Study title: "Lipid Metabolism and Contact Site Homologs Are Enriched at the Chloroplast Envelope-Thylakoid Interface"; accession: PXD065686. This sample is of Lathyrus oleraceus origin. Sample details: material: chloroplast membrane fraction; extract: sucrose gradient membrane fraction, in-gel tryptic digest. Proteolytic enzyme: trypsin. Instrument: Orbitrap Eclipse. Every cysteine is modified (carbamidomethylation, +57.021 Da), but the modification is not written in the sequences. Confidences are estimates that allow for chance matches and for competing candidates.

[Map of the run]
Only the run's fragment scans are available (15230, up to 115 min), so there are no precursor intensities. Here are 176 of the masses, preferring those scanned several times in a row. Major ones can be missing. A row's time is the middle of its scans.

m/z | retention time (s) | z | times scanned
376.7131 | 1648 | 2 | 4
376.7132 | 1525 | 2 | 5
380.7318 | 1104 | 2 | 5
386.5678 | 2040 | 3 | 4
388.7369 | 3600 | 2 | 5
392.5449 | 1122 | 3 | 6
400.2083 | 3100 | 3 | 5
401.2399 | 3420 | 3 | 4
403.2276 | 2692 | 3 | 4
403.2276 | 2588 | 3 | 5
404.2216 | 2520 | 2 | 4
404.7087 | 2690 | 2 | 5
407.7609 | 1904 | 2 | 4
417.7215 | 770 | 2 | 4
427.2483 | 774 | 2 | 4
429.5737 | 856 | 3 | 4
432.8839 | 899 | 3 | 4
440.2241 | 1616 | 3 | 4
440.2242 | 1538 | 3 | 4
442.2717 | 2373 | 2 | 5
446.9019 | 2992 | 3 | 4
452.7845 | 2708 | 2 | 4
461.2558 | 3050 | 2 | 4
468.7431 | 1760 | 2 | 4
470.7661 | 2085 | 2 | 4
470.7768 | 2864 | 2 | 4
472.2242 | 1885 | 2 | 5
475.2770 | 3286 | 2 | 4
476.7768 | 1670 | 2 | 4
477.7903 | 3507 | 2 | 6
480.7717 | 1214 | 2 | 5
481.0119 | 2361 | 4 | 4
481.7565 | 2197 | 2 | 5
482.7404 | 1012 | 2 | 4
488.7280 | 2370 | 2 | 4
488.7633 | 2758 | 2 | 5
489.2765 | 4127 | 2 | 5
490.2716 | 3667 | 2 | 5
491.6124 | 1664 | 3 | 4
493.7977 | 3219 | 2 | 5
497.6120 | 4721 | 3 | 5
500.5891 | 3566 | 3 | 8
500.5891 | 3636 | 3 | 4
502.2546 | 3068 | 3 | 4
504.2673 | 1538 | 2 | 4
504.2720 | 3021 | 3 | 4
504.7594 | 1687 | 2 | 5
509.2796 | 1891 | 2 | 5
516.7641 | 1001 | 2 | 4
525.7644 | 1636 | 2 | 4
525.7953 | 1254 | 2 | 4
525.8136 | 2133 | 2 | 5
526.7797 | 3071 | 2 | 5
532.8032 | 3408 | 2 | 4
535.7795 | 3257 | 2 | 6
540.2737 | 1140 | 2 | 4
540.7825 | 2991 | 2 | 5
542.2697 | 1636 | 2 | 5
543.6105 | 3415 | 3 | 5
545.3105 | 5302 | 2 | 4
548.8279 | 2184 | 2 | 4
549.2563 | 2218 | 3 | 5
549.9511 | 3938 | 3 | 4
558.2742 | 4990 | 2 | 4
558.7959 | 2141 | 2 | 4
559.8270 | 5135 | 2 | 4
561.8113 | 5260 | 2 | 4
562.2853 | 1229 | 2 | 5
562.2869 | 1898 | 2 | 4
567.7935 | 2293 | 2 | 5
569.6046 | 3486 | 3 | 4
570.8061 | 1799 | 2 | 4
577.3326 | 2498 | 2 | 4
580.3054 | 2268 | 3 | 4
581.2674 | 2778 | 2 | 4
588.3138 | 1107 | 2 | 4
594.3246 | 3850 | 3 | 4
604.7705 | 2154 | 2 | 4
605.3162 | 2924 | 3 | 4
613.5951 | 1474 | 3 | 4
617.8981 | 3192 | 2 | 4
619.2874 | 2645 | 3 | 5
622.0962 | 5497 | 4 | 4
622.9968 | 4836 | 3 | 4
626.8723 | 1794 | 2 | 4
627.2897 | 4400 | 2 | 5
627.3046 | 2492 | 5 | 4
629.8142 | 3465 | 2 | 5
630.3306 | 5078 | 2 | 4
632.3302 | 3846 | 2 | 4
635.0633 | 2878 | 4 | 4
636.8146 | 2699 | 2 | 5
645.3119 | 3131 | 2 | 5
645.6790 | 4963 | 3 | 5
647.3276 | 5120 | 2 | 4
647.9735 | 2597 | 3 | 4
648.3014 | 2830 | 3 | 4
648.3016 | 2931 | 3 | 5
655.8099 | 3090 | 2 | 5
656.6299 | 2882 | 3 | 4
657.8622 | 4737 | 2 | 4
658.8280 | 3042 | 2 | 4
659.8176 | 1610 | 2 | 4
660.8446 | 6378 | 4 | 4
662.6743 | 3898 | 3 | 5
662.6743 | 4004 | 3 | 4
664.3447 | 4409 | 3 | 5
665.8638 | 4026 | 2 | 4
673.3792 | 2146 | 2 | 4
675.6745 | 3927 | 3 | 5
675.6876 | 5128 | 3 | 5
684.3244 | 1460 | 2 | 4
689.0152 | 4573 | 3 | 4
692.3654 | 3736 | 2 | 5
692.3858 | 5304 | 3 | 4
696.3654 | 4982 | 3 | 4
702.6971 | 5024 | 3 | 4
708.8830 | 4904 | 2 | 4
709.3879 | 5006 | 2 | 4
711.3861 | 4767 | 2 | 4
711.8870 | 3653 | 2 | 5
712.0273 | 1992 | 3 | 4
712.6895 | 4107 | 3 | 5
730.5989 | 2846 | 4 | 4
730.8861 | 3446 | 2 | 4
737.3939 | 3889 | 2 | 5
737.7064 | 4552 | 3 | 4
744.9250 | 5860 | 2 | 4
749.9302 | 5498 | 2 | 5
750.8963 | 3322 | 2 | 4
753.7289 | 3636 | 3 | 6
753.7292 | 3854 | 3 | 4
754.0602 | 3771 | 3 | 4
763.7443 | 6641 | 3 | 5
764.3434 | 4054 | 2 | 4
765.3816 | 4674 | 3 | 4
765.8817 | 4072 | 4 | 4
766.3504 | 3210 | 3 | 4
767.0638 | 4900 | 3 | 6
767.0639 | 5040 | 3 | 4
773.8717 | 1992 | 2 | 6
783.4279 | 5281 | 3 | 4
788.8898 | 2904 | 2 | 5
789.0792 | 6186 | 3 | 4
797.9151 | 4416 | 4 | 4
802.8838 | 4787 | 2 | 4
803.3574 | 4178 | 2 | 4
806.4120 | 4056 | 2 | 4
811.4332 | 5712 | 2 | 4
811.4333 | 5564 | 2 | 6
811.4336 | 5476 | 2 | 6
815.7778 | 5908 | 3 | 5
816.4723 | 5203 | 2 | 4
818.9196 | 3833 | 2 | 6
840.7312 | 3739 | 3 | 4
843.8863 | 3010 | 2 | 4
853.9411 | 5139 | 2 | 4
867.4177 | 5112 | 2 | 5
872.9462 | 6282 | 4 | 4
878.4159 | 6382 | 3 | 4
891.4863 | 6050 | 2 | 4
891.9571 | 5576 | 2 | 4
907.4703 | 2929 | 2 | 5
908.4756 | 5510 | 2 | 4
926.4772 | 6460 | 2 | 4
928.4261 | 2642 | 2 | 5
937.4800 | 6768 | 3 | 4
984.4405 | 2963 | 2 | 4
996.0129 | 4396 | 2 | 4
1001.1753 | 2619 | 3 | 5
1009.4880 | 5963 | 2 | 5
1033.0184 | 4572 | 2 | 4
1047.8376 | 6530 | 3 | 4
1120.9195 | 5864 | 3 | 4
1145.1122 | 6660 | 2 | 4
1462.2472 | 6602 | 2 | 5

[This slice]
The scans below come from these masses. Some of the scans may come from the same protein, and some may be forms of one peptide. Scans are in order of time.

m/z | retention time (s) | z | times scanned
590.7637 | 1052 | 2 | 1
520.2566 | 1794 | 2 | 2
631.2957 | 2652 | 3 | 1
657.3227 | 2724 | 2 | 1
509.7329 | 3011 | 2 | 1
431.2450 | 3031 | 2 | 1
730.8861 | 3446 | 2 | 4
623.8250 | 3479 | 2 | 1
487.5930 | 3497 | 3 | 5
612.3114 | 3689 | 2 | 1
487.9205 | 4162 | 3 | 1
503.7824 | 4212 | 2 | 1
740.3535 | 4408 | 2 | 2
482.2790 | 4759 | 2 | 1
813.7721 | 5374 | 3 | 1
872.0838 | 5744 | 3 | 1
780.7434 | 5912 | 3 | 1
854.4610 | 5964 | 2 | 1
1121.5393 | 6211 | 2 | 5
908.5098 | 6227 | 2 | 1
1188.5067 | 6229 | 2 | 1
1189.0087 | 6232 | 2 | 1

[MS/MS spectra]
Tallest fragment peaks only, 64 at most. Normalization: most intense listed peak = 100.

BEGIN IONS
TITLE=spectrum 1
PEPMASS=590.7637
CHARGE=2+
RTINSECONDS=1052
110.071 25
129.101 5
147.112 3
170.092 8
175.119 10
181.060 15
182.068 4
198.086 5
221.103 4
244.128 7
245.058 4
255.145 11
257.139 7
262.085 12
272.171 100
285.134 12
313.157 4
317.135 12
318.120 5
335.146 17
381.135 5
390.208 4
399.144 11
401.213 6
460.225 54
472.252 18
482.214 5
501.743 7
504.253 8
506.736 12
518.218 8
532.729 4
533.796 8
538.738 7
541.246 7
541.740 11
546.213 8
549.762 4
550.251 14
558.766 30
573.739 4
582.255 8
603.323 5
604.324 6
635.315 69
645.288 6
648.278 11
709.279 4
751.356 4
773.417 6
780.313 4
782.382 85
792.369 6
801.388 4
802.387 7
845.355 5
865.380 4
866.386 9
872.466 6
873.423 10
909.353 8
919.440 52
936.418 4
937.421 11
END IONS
What it could be:
  NM(ox)HFYAEPR (confidence 99%)
Ions assigned:
175.12 → y1
272.17 → y2
401.21 → y3
472.25 → y4
635.32 → y5
782.38 → y6
919.44 → y7
460.23 → y7 2+
262.09 → b2
399.14 → b3
546.21 → b4
709.28 → b5
780.31 → b6
909.35 → b7
255.15 → y2-NH3
198.09 → b2-CH4SO
245.06 → b2-NH3
335.15 → b3-CH4SO
381.14 → b3-H2O
482.21 → b4-CH4SO
845.36 → b7-CH4SO
518.22 → a4
558.77 → prec-CH4SO 2+
582.26 → prec-NH3 2+
257.14 → int(HF-CO)
285.13 → int(HF)
110.07 → imm(H)

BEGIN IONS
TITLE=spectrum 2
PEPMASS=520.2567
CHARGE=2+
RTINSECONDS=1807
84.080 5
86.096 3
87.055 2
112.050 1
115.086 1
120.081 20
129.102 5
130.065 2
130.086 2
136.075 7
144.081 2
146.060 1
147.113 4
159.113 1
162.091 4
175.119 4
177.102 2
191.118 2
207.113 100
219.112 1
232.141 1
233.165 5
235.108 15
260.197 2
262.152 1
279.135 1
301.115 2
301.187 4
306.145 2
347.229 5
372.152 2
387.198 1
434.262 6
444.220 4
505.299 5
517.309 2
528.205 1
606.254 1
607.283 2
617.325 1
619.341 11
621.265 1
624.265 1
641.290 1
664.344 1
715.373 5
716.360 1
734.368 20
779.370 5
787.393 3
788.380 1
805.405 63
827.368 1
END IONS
What it could be:
  SFADNASSLK (confidence 99%)
Ions assigned:
147.11 → y1
260.20 → y2
347.23 → y3
434.26 → y4
505.30 → y5
619.34 → y6
734.37 → y7
805.41 → y8
235.11 → b2
306.15 → b3
606.25 → b6
129.10 → y1-H2O
130.09 → y1-NH3
716.36 → y7-H2O
787.39 → y8-H2O
788.38 → y8-NH3
207.11 → a2
191.12 → int(FA-CO)
219.11 → int(FA)
301.12 → int(ADN)
372.15 → int(ADNA)
84.08 → imm(K-NH3)
86.10 → imm(L/I)
87.06 → imm(N)
120.08 → imm(F)

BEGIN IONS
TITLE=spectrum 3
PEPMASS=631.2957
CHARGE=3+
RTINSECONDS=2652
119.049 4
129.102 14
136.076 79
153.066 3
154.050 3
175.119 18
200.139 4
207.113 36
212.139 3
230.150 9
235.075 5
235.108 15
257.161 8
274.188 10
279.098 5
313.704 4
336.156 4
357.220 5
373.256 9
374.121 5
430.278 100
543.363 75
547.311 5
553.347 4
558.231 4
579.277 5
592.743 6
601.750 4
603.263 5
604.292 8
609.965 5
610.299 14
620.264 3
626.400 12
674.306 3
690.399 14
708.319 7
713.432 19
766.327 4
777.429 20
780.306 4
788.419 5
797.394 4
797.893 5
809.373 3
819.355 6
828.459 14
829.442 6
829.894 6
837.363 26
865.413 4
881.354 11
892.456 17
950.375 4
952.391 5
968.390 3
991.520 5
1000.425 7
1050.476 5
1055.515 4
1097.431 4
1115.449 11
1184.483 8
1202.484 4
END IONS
What it could be:
  YATKDEEYDSM(ox)LGVVR (confidence 99%)
Ions assigned:
175.12 → y1
274.19 → y2
373.26 → y3
430.28 → y4
543.36 → y5
690.40 → y6
777.43 → y7
892.46 → y8
1055.52 → y9
235.11 → b2
336.16 → b3
579.28 → b5
708.32 → b6
837.36 → b7
1000.43 → b8
1115.45 → b9
558.23 → b9 2+
1202.48 → b10
601.75 → b10 2+
257.16 → y2-NH3
626.40 → y6-CH4SO
713.43 → y7-CH4SO
828.46 → y8-CH4SO
991.52 → y9-CH4SO
819.36 → b7-H2O
1184.48 → b10-H2O
592.74 → b10-H2O 2+
207.11 → a2
809.37 → a7
609.97 → prec-CH4SO 3+
212.14 → int(TK-H2O)
230.15 → int(TK)
235.08 → int(SM(ox))
279.10 → int(YD)
374.12 → int(DEE)
136.08 → imm(Y)

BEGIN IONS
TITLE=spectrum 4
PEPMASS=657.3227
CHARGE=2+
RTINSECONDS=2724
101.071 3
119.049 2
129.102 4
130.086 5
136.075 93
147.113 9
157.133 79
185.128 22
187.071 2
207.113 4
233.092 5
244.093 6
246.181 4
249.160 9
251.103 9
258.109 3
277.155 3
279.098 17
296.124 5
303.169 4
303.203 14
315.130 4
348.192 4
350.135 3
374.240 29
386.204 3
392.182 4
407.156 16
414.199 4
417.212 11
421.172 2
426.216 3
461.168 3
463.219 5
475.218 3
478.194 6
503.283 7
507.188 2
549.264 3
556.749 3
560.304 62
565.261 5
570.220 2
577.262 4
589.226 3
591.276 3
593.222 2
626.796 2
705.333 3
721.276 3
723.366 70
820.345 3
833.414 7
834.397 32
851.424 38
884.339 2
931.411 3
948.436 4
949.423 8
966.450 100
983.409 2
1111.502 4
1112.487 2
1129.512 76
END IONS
What it could be:
  ALYDQYGEAGVK (confidence 99%)
Ions assigned:
147.11 → y1
246.18 → y2
303.20 → y3
374.24 → y4
503.28 → y5
560.30 → y6
723.37 → y7
851.42 → y8
426.22 → y8 2+
966.45 → y9
1129.51 → y10
565.26 → y10 2+
185.13 → b2
348.19 → b3
463.22 → b4
591.28 → b5
129.10 → y1-H2O
130.09 → y1-NH3
833.41 → y8-H2O
834.40 → y8-NH3
417.21 → y8-H2O 2+
948.44 → y9-H2O
949.42 → y9-NH3
475.22 → y9-NH3 2+
1111.50 → y10-H2O
1112.49 → y10-NH3
556.75 → y10-NH3 2+
157.13 → a2
187.07 → int(GE)
244.09 → int(DQ)
249.16 → int(LY-CO)
251.10 → int(YD-CO)
258.11 → int(GEA)
277.16 → int(LY)
279.10 → int(YD)
315.13 → int(GEAG)
350.14 → int(YGE)
392.18 → int(LYD)
407.16 → int(YDQ)
421.17 → int(YGEA)
478.19 → int(QYGE)
570.22 → int(YDQY)
101.07 → imm(Q)
136.08 → imm(Y)

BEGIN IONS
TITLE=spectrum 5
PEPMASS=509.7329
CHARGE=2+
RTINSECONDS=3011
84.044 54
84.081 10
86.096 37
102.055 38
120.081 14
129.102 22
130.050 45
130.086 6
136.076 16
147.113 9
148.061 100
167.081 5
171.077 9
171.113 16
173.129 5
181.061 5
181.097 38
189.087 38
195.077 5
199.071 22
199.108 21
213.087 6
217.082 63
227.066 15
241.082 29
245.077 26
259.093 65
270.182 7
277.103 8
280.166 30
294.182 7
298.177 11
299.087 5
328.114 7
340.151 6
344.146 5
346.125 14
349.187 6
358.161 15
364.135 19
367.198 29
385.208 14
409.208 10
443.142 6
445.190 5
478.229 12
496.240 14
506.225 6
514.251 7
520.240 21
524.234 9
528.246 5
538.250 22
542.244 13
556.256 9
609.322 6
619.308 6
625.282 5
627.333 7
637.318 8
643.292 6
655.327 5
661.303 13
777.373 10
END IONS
What it could be:
  EDLPTVSEE (confidence 99%)
Ions assigned:
148.06 → y1
277.10 → y2
364.14 → y3
661.30 → y6
245.08 → b2
358.16 → b3
556.26 → b5
655.33 → b6
130.05 → y1-H2O
259.09 → y2-H2O
346.13 → y3-H2O
445.19 → y4-H2O
643.29 → y6-H2O
227.07 → b2-H2O
340.15 → b3-H2O
538.25 → b5-H2O
637.32 → b6-H2O
102.06 → a1
217.08 → a2
627.33 → a6
171.11 → int(PT-CO)
181.10 → int(PT-H2O)
199.11 → int(PT)
280.17 → int(PTV-H2O)
298.18 → int(PTV)
385.21 → int(PTVS)
514.25 → int(PTVSE)
84.04 → imm(E-H2O)
86.10 → imm(L/I)

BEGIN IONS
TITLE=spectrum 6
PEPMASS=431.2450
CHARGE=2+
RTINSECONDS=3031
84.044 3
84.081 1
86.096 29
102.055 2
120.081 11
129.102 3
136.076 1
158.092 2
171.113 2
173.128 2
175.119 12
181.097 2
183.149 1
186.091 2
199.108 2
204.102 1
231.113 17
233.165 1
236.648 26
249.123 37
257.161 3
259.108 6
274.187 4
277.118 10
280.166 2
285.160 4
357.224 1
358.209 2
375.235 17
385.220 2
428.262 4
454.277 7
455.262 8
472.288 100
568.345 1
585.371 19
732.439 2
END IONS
What it could be:
  EFLPTVR (confidence 99%)
Ions assigned:
175.12 → y1
274.19 → y2
375.24 → y3
472.29 → y4
236.65 → y4 2+
585.37 → y5
732.44 → y6
277.12 → b2
158.09 → y1-NH3
257.16 → y2-NH3
357.22 → y3-H2O
358.21 → y3-NH3
454.28 → y4-H2O
455.26 → y4-NH3
568.35 → y5-NH3
259.11 → b2-H2O
102.06 → a1
249.12 → a2
171.11 → int(PT-CO)
181.10 → int(PT-H2O)
199.11 → int(PT)
84.04 → imm(E-H2O)
86.10 → imm(L/I)
120.08 → imm(F)

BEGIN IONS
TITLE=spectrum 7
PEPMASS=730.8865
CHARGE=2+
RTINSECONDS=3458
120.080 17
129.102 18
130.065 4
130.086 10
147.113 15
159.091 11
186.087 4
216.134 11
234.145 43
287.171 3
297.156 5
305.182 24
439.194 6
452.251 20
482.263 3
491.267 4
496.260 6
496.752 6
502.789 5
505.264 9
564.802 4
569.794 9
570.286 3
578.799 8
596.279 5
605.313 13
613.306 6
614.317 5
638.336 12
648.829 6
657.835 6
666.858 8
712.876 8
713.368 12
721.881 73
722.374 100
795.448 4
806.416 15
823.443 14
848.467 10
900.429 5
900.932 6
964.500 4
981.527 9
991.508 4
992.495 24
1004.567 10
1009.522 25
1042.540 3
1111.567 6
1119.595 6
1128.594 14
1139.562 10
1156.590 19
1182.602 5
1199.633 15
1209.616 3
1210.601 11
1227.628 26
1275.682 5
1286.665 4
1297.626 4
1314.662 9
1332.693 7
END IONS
What it could be:
  QGGVDRPLWFASK (confidence 99%)
Ions assigned:
147.11 → y1
234.15 → y2
305.18 → y3
452.25 → y4
638.34 → y5
848.47 → y7
1004.57 → y8
502.79 → y8 2+
1119.60 → y9
1275.68 → y11
666.86 → y12 2+
186.09 → b2
613.31 → b6
823.44 → b8
1009.52 → b9
505.26 → b9 2+
1156.59 → b10
578.80 → b10 2+
1227.63 → b11
614.32 → b11 2+
1314.66 → b12
657.84 → b12 2+
129.10 → y1-H2O
130.09 → y1-NH3
216.13 → y2-H2O
287.17 → y3-H2O
439.19 → b5-H2O
596.28 → b6-NH3
806.42 → b8-NH3
991.51 → b9-H2O
992.50 → b9-NH3
496.26 → b9-H2O 2+
496.75 → b9-NH3 2+
1139.56 → b10-NH3
569.79 → b10-H2O 2+
570.29 → b10-NH3 2+
1209.62 → b11-H2O
1210.60 → b11-NH3
605.31 → b11-H2O 2+
1297.63 → b12-NH3
648.83 → b12-H2O 2+
795.45 → a8
981.53 → a9
1128.59 → a10
1199.63 → a11
1286.67 → a12
721.88 → prec-H2O 2+
722.37 → prec-NH3 2+
120.08 → imm(F)
159.09 → imm(W)

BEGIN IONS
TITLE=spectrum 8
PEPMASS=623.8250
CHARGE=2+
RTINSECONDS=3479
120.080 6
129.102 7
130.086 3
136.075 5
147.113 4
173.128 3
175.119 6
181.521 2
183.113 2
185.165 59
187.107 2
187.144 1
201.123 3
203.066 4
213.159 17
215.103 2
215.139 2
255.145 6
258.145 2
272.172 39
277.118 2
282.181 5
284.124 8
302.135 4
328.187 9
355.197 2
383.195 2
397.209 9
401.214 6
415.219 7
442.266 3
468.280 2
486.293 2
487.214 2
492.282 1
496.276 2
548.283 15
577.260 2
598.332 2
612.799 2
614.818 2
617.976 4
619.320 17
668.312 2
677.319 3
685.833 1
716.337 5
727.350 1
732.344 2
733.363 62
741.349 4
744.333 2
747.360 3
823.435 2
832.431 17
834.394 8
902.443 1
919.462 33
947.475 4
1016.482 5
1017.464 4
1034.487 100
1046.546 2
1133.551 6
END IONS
What it could be:
  LVDSVNAFEPR (confidence 99%)
Ions assigned:
175.12 → y1
272.17 → y2
401.21 → y3
548.28 → y4
619.32 → y5
733.36 → y6
832.43 → y7
919.46 → y8
1034.49 → y9
1133.55 → y10
213.16 → b2
328.19 → b3
415.22 → b4
255.15 → y2-NH3
716.34 → y6-NH3
902.44 → y8-NH3
1016.48 → y9-H2O
1017.46 → y9-NH3
397.21 → b4-H2O
496.28 → b5-H2O
185.17 → a2
614.82 → prec-H2O 2+
187.11 → int(SV)
203.07 → int(DS)
215.10 → int(VD)
277.12 → int(FE)
284.12 → int(VDS-H2O)
302.14 → int(VDS)
120.08 → imm(F)

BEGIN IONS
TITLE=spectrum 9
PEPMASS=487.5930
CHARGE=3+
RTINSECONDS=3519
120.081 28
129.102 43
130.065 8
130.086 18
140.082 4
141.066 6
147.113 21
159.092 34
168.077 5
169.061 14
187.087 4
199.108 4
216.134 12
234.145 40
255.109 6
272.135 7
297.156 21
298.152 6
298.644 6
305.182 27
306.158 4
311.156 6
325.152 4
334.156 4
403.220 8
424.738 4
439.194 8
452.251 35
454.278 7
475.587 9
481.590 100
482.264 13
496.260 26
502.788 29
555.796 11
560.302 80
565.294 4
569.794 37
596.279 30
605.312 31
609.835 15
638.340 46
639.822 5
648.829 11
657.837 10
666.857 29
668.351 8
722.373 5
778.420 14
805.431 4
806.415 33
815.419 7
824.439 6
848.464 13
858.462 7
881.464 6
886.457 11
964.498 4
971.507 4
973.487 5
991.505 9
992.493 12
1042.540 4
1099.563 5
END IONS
The same neutral mass as scan 7, at another charge. The peaks in common include that scan's b12 2+, y1, y2, y3, y4, y7, y8 2+ and y12 2+.
What it could be:
  QGGVDRPLWFASK (confidence 99%)
Ions assigned:
147.11 → y1
234.15 → y2
305.18 → y3
452.25 → y4
848.46 → y7
424.74 → y7 2+
502.79 → y8 2+
560.30 → y9 2+
609.84 → y10 2+
666.86 → y12 2+
657.84 → b12 2+
129.10 → y1-H2O
130.09 → y1-NH3
216.13 → y2-H2O
311.16 → y5-NH3 2+
168.08 → b2-H2O
169.06 → b2-NH3
325.15 → b4-NH3
439.19 → b5-H2O
596.28 → b6-NH3
298.15 → b6-H2O 2+
298.64 → b6-NH3 2+
805.43 → b8-H2O
806.42 → b8-NH3
403.22 → b8-H2O 2+
991.51 → b9-H2O
992.49 → b9-NH3
496.26 → b9-H2O 2+
569.79 → b10-H2O 2+
605.31 → b11-H2O 2+
648.83 → b12-H2O 2+
481.59 → prec-H2O 3+
272.14 → int(DR)
306.16 → int(WF-CO)
334.16 → int(WF)
120.08 → imm(F)
159.09 → imm(W)

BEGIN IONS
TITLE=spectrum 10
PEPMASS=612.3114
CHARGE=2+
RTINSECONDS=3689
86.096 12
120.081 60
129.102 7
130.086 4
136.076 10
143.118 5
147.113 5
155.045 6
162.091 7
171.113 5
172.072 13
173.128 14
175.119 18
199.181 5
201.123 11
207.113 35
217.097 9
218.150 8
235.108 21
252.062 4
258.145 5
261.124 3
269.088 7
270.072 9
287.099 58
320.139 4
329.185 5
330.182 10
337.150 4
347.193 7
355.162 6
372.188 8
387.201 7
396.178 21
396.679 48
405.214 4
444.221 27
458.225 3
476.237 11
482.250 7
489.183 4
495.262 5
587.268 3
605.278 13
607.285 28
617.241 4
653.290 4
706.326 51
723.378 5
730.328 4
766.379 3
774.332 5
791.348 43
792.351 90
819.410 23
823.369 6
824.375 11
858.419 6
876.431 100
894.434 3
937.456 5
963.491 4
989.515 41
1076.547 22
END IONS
What it could be: unknown

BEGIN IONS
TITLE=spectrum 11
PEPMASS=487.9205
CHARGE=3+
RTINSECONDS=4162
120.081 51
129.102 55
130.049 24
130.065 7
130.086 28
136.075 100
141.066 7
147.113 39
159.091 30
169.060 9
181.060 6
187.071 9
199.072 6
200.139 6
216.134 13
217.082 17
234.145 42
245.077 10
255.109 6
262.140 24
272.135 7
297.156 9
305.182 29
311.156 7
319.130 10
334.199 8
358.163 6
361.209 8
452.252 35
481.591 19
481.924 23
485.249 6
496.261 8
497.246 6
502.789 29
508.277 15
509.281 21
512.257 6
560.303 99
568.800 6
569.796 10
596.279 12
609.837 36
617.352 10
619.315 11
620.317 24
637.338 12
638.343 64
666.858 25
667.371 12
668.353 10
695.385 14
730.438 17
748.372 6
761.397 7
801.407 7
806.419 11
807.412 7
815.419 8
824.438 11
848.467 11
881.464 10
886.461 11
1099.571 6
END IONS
Relative to scan 7, this peptide measures about 0.98 Da heavier. Recurring here: scan 7's y1, y2, y3, y4, y7, y8 2+ and y12 2+. Moved by the same mass: scan 7's b2 to 187.07.
What it could be:
  Q(deam)GGVDRPLWFASK (confidence 99%)
Ions assigned:
147.11 → y1
234.15 → y2
305.18 → y3
452.25 → y4
848.47 → y7
502.79 → y8 2+
560.30 → y9 2+
609.84 → y10 2+
638.34 → y11 2+
666.86 → y12 2+
187.07 → b2
129.10 → y1-H2O
130.09 → y1-NH3
216.13 → y2-H2O
620.32 → y5-H2O
311.16 → y5-NH3 2+
169.06 → b2-H2O
596.28 → b6-H2O
806.42 → b8-H2O
497.25 → b9-NH3 2+
272.14 → int(DR)
120.08 → imm(F)
159.09 → imm(W)

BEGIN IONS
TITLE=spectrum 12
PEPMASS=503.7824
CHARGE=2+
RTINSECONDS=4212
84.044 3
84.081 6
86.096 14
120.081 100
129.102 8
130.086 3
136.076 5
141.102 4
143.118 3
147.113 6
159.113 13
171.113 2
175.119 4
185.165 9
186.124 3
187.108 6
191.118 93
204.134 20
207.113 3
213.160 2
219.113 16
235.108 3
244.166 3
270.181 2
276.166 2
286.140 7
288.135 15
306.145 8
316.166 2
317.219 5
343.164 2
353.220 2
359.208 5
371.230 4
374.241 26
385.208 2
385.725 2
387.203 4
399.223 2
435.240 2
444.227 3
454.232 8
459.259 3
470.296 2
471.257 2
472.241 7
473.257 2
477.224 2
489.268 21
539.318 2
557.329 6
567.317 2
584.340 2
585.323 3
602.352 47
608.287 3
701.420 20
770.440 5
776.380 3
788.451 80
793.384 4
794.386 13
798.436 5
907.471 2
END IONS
What it could be:
  AFSVLDGIGK (confidence 99%)
Ions assigned:
147.11 → y1
204.13 → y2
317.22 → y3
374.24 → y4
489.27 → y5
602.35 → y6
701.42 → y7
788.45 → y8
219.11 → b2
306.15 → b3
129.10 → y1-H2O
130.09 → y1-NH3
186.12 → y2-H2O
187.11 → y2-NH3
471.26 → y5-H2O
472.24 → y5-NH3
584.34 → y6-H2O
585.32 → y6-NH3
770.44 → y8-H2O
385.73 → y8-H2O 2+
459.26 → y9-H2O 2+
288.14 → b3-H2O
387.20 → b4-H2O
191.12 → a2
143.12 → int(GI-CO)
171.11 → int(GI)
185.17 → int(VL-CO)
207.11 → int(FS-CO)
213.16 → int(VL)
235.11 → int(FS)
286.14 → int(LDG)
343.16 → int(DGIG)
385.21 → int(VLDG)
399.22 → int(LDGI)
84.08 → imm(K-NH3)
86.10 → imm(L/I)
120.08 → imm(F)

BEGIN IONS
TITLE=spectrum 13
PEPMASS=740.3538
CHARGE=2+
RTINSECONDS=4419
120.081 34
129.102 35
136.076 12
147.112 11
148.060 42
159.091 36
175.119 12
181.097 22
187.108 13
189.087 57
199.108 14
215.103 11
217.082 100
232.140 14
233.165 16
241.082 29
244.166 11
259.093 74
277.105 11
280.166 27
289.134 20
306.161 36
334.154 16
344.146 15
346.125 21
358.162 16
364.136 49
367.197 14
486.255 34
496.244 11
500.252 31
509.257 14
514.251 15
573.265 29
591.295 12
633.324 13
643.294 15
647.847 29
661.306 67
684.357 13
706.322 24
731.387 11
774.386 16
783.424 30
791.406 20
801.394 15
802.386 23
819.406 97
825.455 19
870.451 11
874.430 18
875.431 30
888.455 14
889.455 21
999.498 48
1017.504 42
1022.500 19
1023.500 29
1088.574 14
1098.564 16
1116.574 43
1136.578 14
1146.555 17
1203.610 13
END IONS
Relative to scan 5, the neutral mass is about 461.24 Da heavier. Shared peaks include scan 5's y1, y2, y3 and y6. Moved by the same mass: that scan's b2 to 706.32 (b5 here), b3 to 819.41 (b6 here), b5 to 1017.50 (b8 here), b6 to 1116.57 (b9 here).
What it could be:
  WFKEDLPTVSEE (confidence 99%)
Ions assigned:
148.06 → y1
277.11 → y2
364.14 → y3
661.31 → y6
774.39 → y7
1146.56 → y10
334.15 → b2
591.30 → b4
706.32 → b5
819.41 → b6
1017.50 → b8
509.26 → b8 2+
1116.57 → b9
1203.61 → b10
259.09 → y2-H2O
346.13 → y3-H2O
643.29 → y6-H2O
801.39 → b6-H2O
802.39 → b6-NH3
999.50 → b8-H2O
500.25 → b8-H2O 2+
1098.56 → b9-H2O
306.16 → a2
791.41 → a6
1088.57 → a9
181.10 → int(PT-H2O)
187.11 → int(VS)
189.09 → int(SE-CO)
199.11 → int(PT)
217.08 → int(SE)
358.16 → int(EDL)
486.26 → int(KEDL)
514.25 → int(PTVSE)
120.08 → imm(F)
159.09 → imm(W)

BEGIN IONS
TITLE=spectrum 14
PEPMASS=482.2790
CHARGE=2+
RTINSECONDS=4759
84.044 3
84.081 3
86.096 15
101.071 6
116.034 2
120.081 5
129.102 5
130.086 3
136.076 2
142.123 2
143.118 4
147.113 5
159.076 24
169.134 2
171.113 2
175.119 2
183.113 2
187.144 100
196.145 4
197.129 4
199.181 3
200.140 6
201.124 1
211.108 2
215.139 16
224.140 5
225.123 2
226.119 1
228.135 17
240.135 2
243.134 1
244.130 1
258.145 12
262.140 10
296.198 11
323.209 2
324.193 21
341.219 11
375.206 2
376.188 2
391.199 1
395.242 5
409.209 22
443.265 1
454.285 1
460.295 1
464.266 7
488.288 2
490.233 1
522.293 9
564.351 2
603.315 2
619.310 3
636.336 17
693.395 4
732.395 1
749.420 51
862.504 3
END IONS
What it could be:
  TLLNIFDK (confidence 99%)
Ions assigned:
147.11 → y1
262.14 → y2
409.21 → y3
522.29 → y4
636.34 → y5
749.42 → y6
862.50 → y7
215.14 → b2
129.10 → y1-H2O
130.09 → y1-NH3
244.13 → y2-H2O
391.20 → y3-H2O
619.31 → y5-NH3
732.40 → y6-NH3
197.13 → b2-H2O
187.14 → a2
200.14 → int(LN-CO)
228.14 → int(LN)
341.22 → int(LLN)
375.21 → int(NIF)
376.19 → int(IFD)
488.29 → int(LNIF)
490.23 → int(NIFD)
84.08 → imm(K-NH3)
86.10 → imm(L/I)
120.08 → imm(F)

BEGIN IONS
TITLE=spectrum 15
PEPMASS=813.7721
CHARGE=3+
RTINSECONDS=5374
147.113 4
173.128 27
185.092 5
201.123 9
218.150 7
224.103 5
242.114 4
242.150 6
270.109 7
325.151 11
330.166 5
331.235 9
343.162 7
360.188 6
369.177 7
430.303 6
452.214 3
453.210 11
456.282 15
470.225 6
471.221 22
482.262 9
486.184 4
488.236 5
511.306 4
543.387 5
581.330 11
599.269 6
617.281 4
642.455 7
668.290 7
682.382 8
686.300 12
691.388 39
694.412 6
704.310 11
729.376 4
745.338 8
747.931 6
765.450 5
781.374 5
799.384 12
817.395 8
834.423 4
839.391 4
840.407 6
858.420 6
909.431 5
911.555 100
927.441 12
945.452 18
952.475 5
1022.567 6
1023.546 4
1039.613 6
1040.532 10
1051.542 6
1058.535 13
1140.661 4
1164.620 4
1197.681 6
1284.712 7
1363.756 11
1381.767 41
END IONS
What it could be:
  TVEGTSELQIPSGTQPGDVLVLAK (confidence 98%)
Ions assigned:
147.11 → y1
218.15 → y2
331.24 → y3
430.30 → y4
543.39 → y5
642.46 → y6
911.56 → y9
456.28 → y9 2+
1039.61 → y10
1140.66 → y11
1197.68 → y12
1284.71 → y13
1381.77 → y14
691.39 → y14 2+
747.93 → y15 2+
201.12 → b2
330.17 → b3
488.24 → b5
704.31 → b7
817.40 → b8
945.45 → b9
1058.54 → b10
511.31 → y10-H2O 2+
1363.76 → y14-H2O
682.38 → y14-H2O 2+
369.18 → b4-H2O
470.23 → b5-H2O
686.30 → b7-H2O
799.38 → b8-H2O
927.44 → b9-H2O
1040.53 → b10-H2O
173.13 → a2
185.09 → int(PS)
224.10 → int(PSG-H2O)
242.11 → int(PSG)
242.15 → int(LQ)
270.11 → int(PGD)
343.16 → int(PSGT)
471.22 → int(PSGTQ)
482.26 → int(PGDVL)
581.33 → int(PGDVLV)

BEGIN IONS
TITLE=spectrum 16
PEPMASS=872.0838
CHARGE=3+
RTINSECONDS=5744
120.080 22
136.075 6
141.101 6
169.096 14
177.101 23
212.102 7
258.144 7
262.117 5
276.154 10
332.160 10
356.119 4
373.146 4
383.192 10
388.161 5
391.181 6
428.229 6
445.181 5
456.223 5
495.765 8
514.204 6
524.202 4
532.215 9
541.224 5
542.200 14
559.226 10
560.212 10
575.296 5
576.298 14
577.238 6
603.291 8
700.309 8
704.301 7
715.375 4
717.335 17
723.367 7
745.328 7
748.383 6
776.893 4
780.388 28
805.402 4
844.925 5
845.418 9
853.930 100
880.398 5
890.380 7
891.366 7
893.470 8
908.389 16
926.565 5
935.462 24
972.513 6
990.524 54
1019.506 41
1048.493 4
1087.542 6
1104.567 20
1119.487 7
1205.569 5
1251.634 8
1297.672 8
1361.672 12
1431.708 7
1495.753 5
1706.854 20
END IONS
What it could be:
  GFGGSGNPAYPGGPFFNPLGFGKDEK (confidence 99%)
Ions assigned:
276.15 → y2
391.18 → y3
576.30 → y5
723.37 → y6
780.39 → y7
893.47 → y8
990.52 → y9
495.77 → y9 2+
1104.57 → y10
1251.63 → y11
1495.75 → y13
748.38 → y13 2+
776.89 → y14 2+
805.40 → y15 2+
1706.85 → y16
853.93 → y16 2+
935.46 → y17 2+
1019.51 → y19 2+
1205.57 → y24 2+
262.12 → b3
577.24 → b7
745.33 → b9
908.39 → b10
1119.49 → b13
258.14 → y2-H2O
972.51 → y9-H2O
1087.54 → y10-NH3
844.93 → y16-H2O 2+
845.42 → y16-NH3 2+
388.16 → b5-H2O
445.18 → b6-H2O
559.23 → b7-H2O
560.21 → b7-NH3
890.38 → b10-H2O
891.37 → b10-NH3
177.10 → a2
717.34 → a9
880.40 → a10
141.10 → int(PA-CO)
169.10 → int(PA)
212.10 → int(NP)
332.16 → int(PAY)
456.22 → int(PGGPF)
603.29 → int(PFFNP)
120.08 → imm(F)
136.08 → imm(Y)

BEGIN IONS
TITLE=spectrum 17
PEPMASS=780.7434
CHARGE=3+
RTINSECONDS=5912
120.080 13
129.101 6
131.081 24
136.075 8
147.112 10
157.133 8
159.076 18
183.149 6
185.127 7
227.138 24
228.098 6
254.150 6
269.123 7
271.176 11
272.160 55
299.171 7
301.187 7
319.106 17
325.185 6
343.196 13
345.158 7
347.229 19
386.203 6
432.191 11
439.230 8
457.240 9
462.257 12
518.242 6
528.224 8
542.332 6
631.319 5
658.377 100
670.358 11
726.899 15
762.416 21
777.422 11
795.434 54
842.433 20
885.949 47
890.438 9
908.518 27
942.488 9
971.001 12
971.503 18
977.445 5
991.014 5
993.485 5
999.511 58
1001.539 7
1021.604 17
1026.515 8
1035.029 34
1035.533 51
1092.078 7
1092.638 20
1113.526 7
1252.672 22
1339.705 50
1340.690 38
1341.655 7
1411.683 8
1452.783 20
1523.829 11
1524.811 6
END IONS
What it could be:
  SALAGGLSCALSCALLHPVDSIK (confidence 99%)
Ions assigned:
147.11 → y1
347.23 → y3
462.26 → y4
658.38 → y6
795.43 → y7
908.52 → y8
1021.60 → y9
1092.64 → y10
1252.67 → y11
1339.71 → y12
670.36 → y12 2+
1452.78 → y13
726.90 → y13 2+
1523.83 → y14
762.42 → y14 2+
842.43 → y15 2+
885.95 → y16 2+
942.49 → y17 2+
971.00 → y18 2+
999.51 → y19 2+
1035.03 → y20 2+
159.08 → b2
272.16 → b3
343.20 → b4
457.24 → b6
890.44 → b18 2+
129.10 → y1-H2O
777.42 → y7-H2O
1026.52 → y20-NH3 2+
254.15 → b3-H2O
325.19 → b4-H2O
439.23 → b6-H2O
131.08 → a2
157.13 → int(AL-CO)
185.13 → int(AL)
299.17 → int(LAGG)
319.11 → int(SCA)
345.16 → int(CAL)
432.19 → int(LSCA)
971.50 → y18 2+ iso1
1035.53 → y20 2+ iso1

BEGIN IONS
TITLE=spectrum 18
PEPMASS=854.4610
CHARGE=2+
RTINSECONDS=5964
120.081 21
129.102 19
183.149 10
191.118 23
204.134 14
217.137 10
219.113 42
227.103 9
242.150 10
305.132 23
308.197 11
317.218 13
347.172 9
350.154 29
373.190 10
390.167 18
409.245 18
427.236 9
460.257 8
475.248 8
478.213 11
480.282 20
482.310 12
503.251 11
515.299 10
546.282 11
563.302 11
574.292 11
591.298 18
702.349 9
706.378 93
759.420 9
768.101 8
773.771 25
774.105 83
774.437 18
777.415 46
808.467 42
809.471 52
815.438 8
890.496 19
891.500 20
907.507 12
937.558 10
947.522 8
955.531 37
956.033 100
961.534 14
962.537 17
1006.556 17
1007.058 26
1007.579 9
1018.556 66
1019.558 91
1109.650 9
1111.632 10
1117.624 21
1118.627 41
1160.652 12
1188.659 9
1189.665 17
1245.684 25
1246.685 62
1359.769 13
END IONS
What it could be:
  FAMLGAVGAIAPEYLGK (confidence 99%)
Ions assigned:
204.13 → y2
317.22 → y3
480.28 → y4
706.38 → y6
777.42 → y7
890.50 → y8
961.53 → y9
1018.56 → y10
1117.62 → y11
1188.66 → y12
1245.68 → y13
219.11 → b2
350.15 → b3
591.30 → b6
129.10 → y1-H2O
191.12 → a2
563.30 → a6
242.15 → int(LGA)
373.19 → int(AMLG)
390.17 → int(PEY)
503.25 → int(PEYL)
120.08 → imm(F)
891.50 → y8 iso1
962.54 → y9 iso1

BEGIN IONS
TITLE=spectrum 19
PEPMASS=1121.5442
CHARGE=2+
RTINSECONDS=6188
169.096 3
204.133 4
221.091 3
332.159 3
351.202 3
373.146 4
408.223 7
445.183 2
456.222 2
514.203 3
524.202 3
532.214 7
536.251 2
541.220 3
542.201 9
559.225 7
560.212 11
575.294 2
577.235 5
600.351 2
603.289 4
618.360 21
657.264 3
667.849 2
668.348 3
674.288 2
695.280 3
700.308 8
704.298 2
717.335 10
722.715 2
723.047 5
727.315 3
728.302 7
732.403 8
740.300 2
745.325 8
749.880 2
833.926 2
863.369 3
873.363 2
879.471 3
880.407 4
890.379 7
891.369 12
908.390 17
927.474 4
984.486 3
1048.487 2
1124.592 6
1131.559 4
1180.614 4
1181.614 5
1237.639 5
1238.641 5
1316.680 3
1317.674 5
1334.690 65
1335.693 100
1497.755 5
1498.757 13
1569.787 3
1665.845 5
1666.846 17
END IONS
Against scan 16, the neutral mass is about 372.16 Da lighter. Recurring here: scan 16's b7, b9 and b10. Shifted by that mass: scan 16's y6 to 351.20 (y3 here), y7 to 408.22 (y4 here), y9 to 618.36 (y6 here), y10 to 732.40 (y7 here), y11 to 879.47 (y8 here).
What it could be:
  GFGGSGNPAYPGGPFFNPLGFGK (confidence 99%)
Ions assigned:
204.13 → y2
351.20 → y3
408.22 → y4
618.36 → y6
732.40 → y7
879.47 → y8
1180.61 → y11
1237.64 → y12
1334.69 → y13
667.85 → y13 2+
1497.76 → y14
1665.85 → y16
577.24 → b7
674.29 → b8
745.33 → b9
908.39 → b10
445.18 → b6-H2O
559.23 → b7-H2O
560.21 → b7-NH3
657.26 → b8-NH3
727.32 → b9-H2O
728.30 → b9-NH3
890.38 → b10-H2O
891.37 → b10-NH3
717.34 → a9
169.10 → int(PA)
332.16 → int(PAY)
456.22 → int(PGGPF)
603.29 → int(PFFNP)
668.35 → y13 2+ iso1
1181.61 → y11 iso1
1238.64 → y12 iso1
1335.69 → y13 iso1

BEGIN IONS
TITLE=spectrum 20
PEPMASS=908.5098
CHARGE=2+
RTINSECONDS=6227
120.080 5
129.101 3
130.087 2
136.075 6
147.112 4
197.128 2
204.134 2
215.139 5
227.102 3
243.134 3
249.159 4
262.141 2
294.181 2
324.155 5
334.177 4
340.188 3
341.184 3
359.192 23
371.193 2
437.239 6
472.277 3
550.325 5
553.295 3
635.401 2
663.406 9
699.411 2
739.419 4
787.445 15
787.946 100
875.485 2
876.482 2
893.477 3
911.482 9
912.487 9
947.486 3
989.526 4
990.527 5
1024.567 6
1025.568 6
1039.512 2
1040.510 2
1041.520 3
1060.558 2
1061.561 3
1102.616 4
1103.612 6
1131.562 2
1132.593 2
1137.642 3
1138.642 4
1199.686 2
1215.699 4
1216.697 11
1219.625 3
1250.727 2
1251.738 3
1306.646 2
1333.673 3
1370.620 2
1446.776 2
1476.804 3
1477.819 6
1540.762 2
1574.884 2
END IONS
What it could be:
  EIPPELILPDNILPDK (confidence 98%)
Ions assigned:
147.11 → y1
262.14 → y2
359.19 → y3
472.28 → y4
699.41 → y6
911.48 → y8
1024.57 → y9
1137.64 → y10
1250.73 → y11
1476.80 → y13
787.45 → y14 2+
243.13 → b2
340.19 → b3
437.24 → b4
129.10 → y1-H2O
130.09 → y1-NH3
341.18 → y3-H2O
893.48 → y8-H2O
215.14 → a2
324.16 → int(PPE)
550.33 → int(PPELI)
553.30 → int(PDNIL)
663.41 → int(PPELIL)
912.49 → y8 iso1
1025.57 → y9 iso1
1138.64 → y10 iso1
1251.74 → y11 iso1

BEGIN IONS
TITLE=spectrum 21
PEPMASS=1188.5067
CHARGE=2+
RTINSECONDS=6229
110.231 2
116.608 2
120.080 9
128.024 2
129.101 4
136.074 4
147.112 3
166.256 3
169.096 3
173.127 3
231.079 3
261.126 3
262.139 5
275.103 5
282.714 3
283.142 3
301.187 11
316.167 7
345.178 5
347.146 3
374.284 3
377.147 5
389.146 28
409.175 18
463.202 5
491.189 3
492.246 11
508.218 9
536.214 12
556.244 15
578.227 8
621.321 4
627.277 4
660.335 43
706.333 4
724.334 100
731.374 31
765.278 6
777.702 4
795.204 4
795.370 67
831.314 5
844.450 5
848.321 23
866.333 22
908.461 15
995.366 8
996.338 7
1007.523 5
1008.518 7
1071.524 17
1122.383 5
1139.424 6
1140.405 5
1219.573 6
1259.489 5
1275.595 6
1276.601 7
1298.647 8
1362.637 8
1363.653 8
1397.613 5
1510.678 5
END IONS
What it could be:
  QYNFDNTMSGFYIAPAFM(ox)DK (confidence 90%)
Ions assigned:
147.11 → y1
262.14 → y2
409.18 → y3
556.24 → y4
627.28 → y5
724.33 → y6
795.37 → y7
908.46 → y8
1071.52 → y9
1275.60 → y11
1362.64 → y12
129.10 → y1-H2O
345.18 → y3-CH4SO
492.25 → y4-CH4SO
660.34 → y6-CH4SO
706.33 → y6-H2O
731.37 → y7-CH4SO
1007.52 → y9-CH4SO
1298.65 → y12-CH4SO
275.10 → b2-NH3
389.15 → b3-NH3
536.21 → b4-NH3
765.28 → b6-NH3
866.33 → b7-NH3
169.10 → int(AP)
316.17 → int(PAF)
377.15 → int(NFD)
463.20 → int(PAFM(ox))
491.19 → int(NFDN)
578.23 → int(PAFM(ox)D)
120.08 → imm(F)
136.07 → imm(Y)
1008.52 → y9-CH4SO iso1
1276.60 → y11 iso1

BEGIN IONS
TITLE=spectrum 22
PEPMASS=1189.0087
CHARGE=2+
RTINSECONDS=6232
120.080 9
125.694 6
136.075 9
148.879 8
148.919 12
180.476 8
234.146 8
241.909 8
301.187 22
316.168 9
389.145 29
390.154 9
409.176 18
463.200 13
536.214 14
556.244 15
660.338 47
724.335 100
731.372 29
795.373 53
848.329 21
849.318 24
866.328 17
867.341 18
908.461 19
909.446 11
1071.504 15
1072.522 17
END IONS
Compared with scan 21, the neutral mass is about 1.00 Da heavier. Recurring here: scan 21's y3, y4, y6, y7 and y8.
What it could be:
  QYNFDN(deam)TMSGFYIAPAFM(ox)DK (confidence 50%)
  Q(deam)YNFDNTMSGFYIAPAFM(ox)DK (confidence 25%)
  QYN(deam)FDNTMSGFYIAPAFM(ox)DK (confidence 10%)
Ions assigned (top candidate):
409.18 → y3
556.24 → y4
724.34 → y6
795.37 → y7
908.46 → y8
660.34 → y6-CH4SO
731.37 → y7-CH4SO
389.15 → b3-NH3
536.21 → b4-NH3
866.33 → b7-H2O
316.17 → int(PAF)
463.20 → int(PAFM(ox))
120.08 → imm(F)
136.08 → imm(Y)

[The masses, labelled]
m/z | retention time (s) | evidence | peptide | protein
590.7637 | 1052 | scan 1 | NM(ox)HFYAEPR | Chloroplast stem-loop binding protein of 41 kDa a (A0A9D4W580)
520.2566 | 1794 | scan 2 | SFADNASSLK | VIPP1
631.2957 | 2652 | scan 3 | YATKDEEYDSM(ox)LGVVR | Gamma carbonic anhydrase 2 (A0A9D4WJY9)
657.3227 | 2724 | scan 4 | ALYDQYGEAGVK | DnaJ homologue (P92424)
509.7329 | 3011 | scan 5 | EDLPTVSEE | Rhodanese domain-containing protein (A0A9D4WPK6)
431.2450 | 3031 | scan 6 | EFLPTVR | Fructokinase-like 1 (A0A9D5A3R4)
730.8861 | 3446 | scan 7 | QGGVDRPLWFASK | lhca3
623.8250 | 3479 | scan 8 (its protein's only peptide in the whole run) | LVDSVNAFEPR | Protein translocase subunit SecA (A0A9D5AFF7) (rests on one peptide)
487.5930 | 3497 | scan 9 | QGGVDRPLWFASK | lhca3
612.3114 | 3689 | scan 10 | no label | -
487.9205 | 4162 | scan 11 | Q(deam)GGVDRPLWFASK | lhca3
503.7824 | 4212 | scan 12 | AFSVLDGIGK | Protein ACTIVITY OF BC1 COMPLEX KINASE 8 (A0A9D4WR81)
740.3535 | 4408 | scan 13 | WFKEDLPTVSEE | Rhodanese domain-containing protein (A0A9D4WPK6)
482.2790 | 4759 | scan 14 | TLLNIFDK | Gamma carbonic anhydrase 2 (A0A9D4WJY9)
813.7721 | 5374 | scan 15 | TVEGTSELQIPSGTQPGDVLVLAK | DnaJ homologue (P92424)
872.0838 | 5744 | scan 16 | GFGGSGNPAYPGGPFFNPLGFGKDEK | lhca3
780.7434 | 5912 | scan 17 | SALAGGLSCALSCALLHPVDSIK | EF-hand domain-containing protein (A0A9D4WFK9)
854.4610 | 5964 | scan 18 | FAMLGAVGAIAPEYLGK | lhca3
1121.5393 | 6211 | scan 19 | GFGGSGNPAYPGGPFFNPLGFGK | lhca3
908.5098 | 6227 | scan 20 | EIPPELILPDNILPDK | Gamma carbonic anhydrase 2 (A0A9D4WJY9)
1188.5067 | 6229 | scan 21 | QYNFDNTMSGFYIAPAFM(ox)DK | Ribulose bisphosphate carboxylase/oxygenase activase, chloroplastic (A0A9D5AH20)
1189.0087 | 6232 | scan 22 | QYNFDN(deam)TMSGFYIAPAFM(ox)DK (uncertain) | Ribulose bisphosphate carboxylase/oxygenase activase, chloroplastic (A0A9D5AH20)

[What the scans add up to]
- Scans 3, 14 and 20: 3 peptides of Gamma carbonic anhydrase 2 (KIW84_050530, A0A9D4WJY9). These scans cover residues 44-51 and 235-266 of its 273 residues.
- Scans 4 and 15: 2 peptides of DnaJ homologue (P92424). These scans cover residues 129-140 and 362-385 of its 498 residues.
- Scans 5 and 13: 2 peptides of Rhodanese domain-containing protein (KIW84_052314, A0A9D4WPK6). These scans cover residues 223-234 of its 234 residues.
- Scans 7, 9, 11, 16, 18 and 19: 4 peptides of Chlorophyll a-b binding protein 3, chloroplastic (lhca3, Q32904). These scans cover residues 50-62, 108-124 and 193-218 of its 275 residues.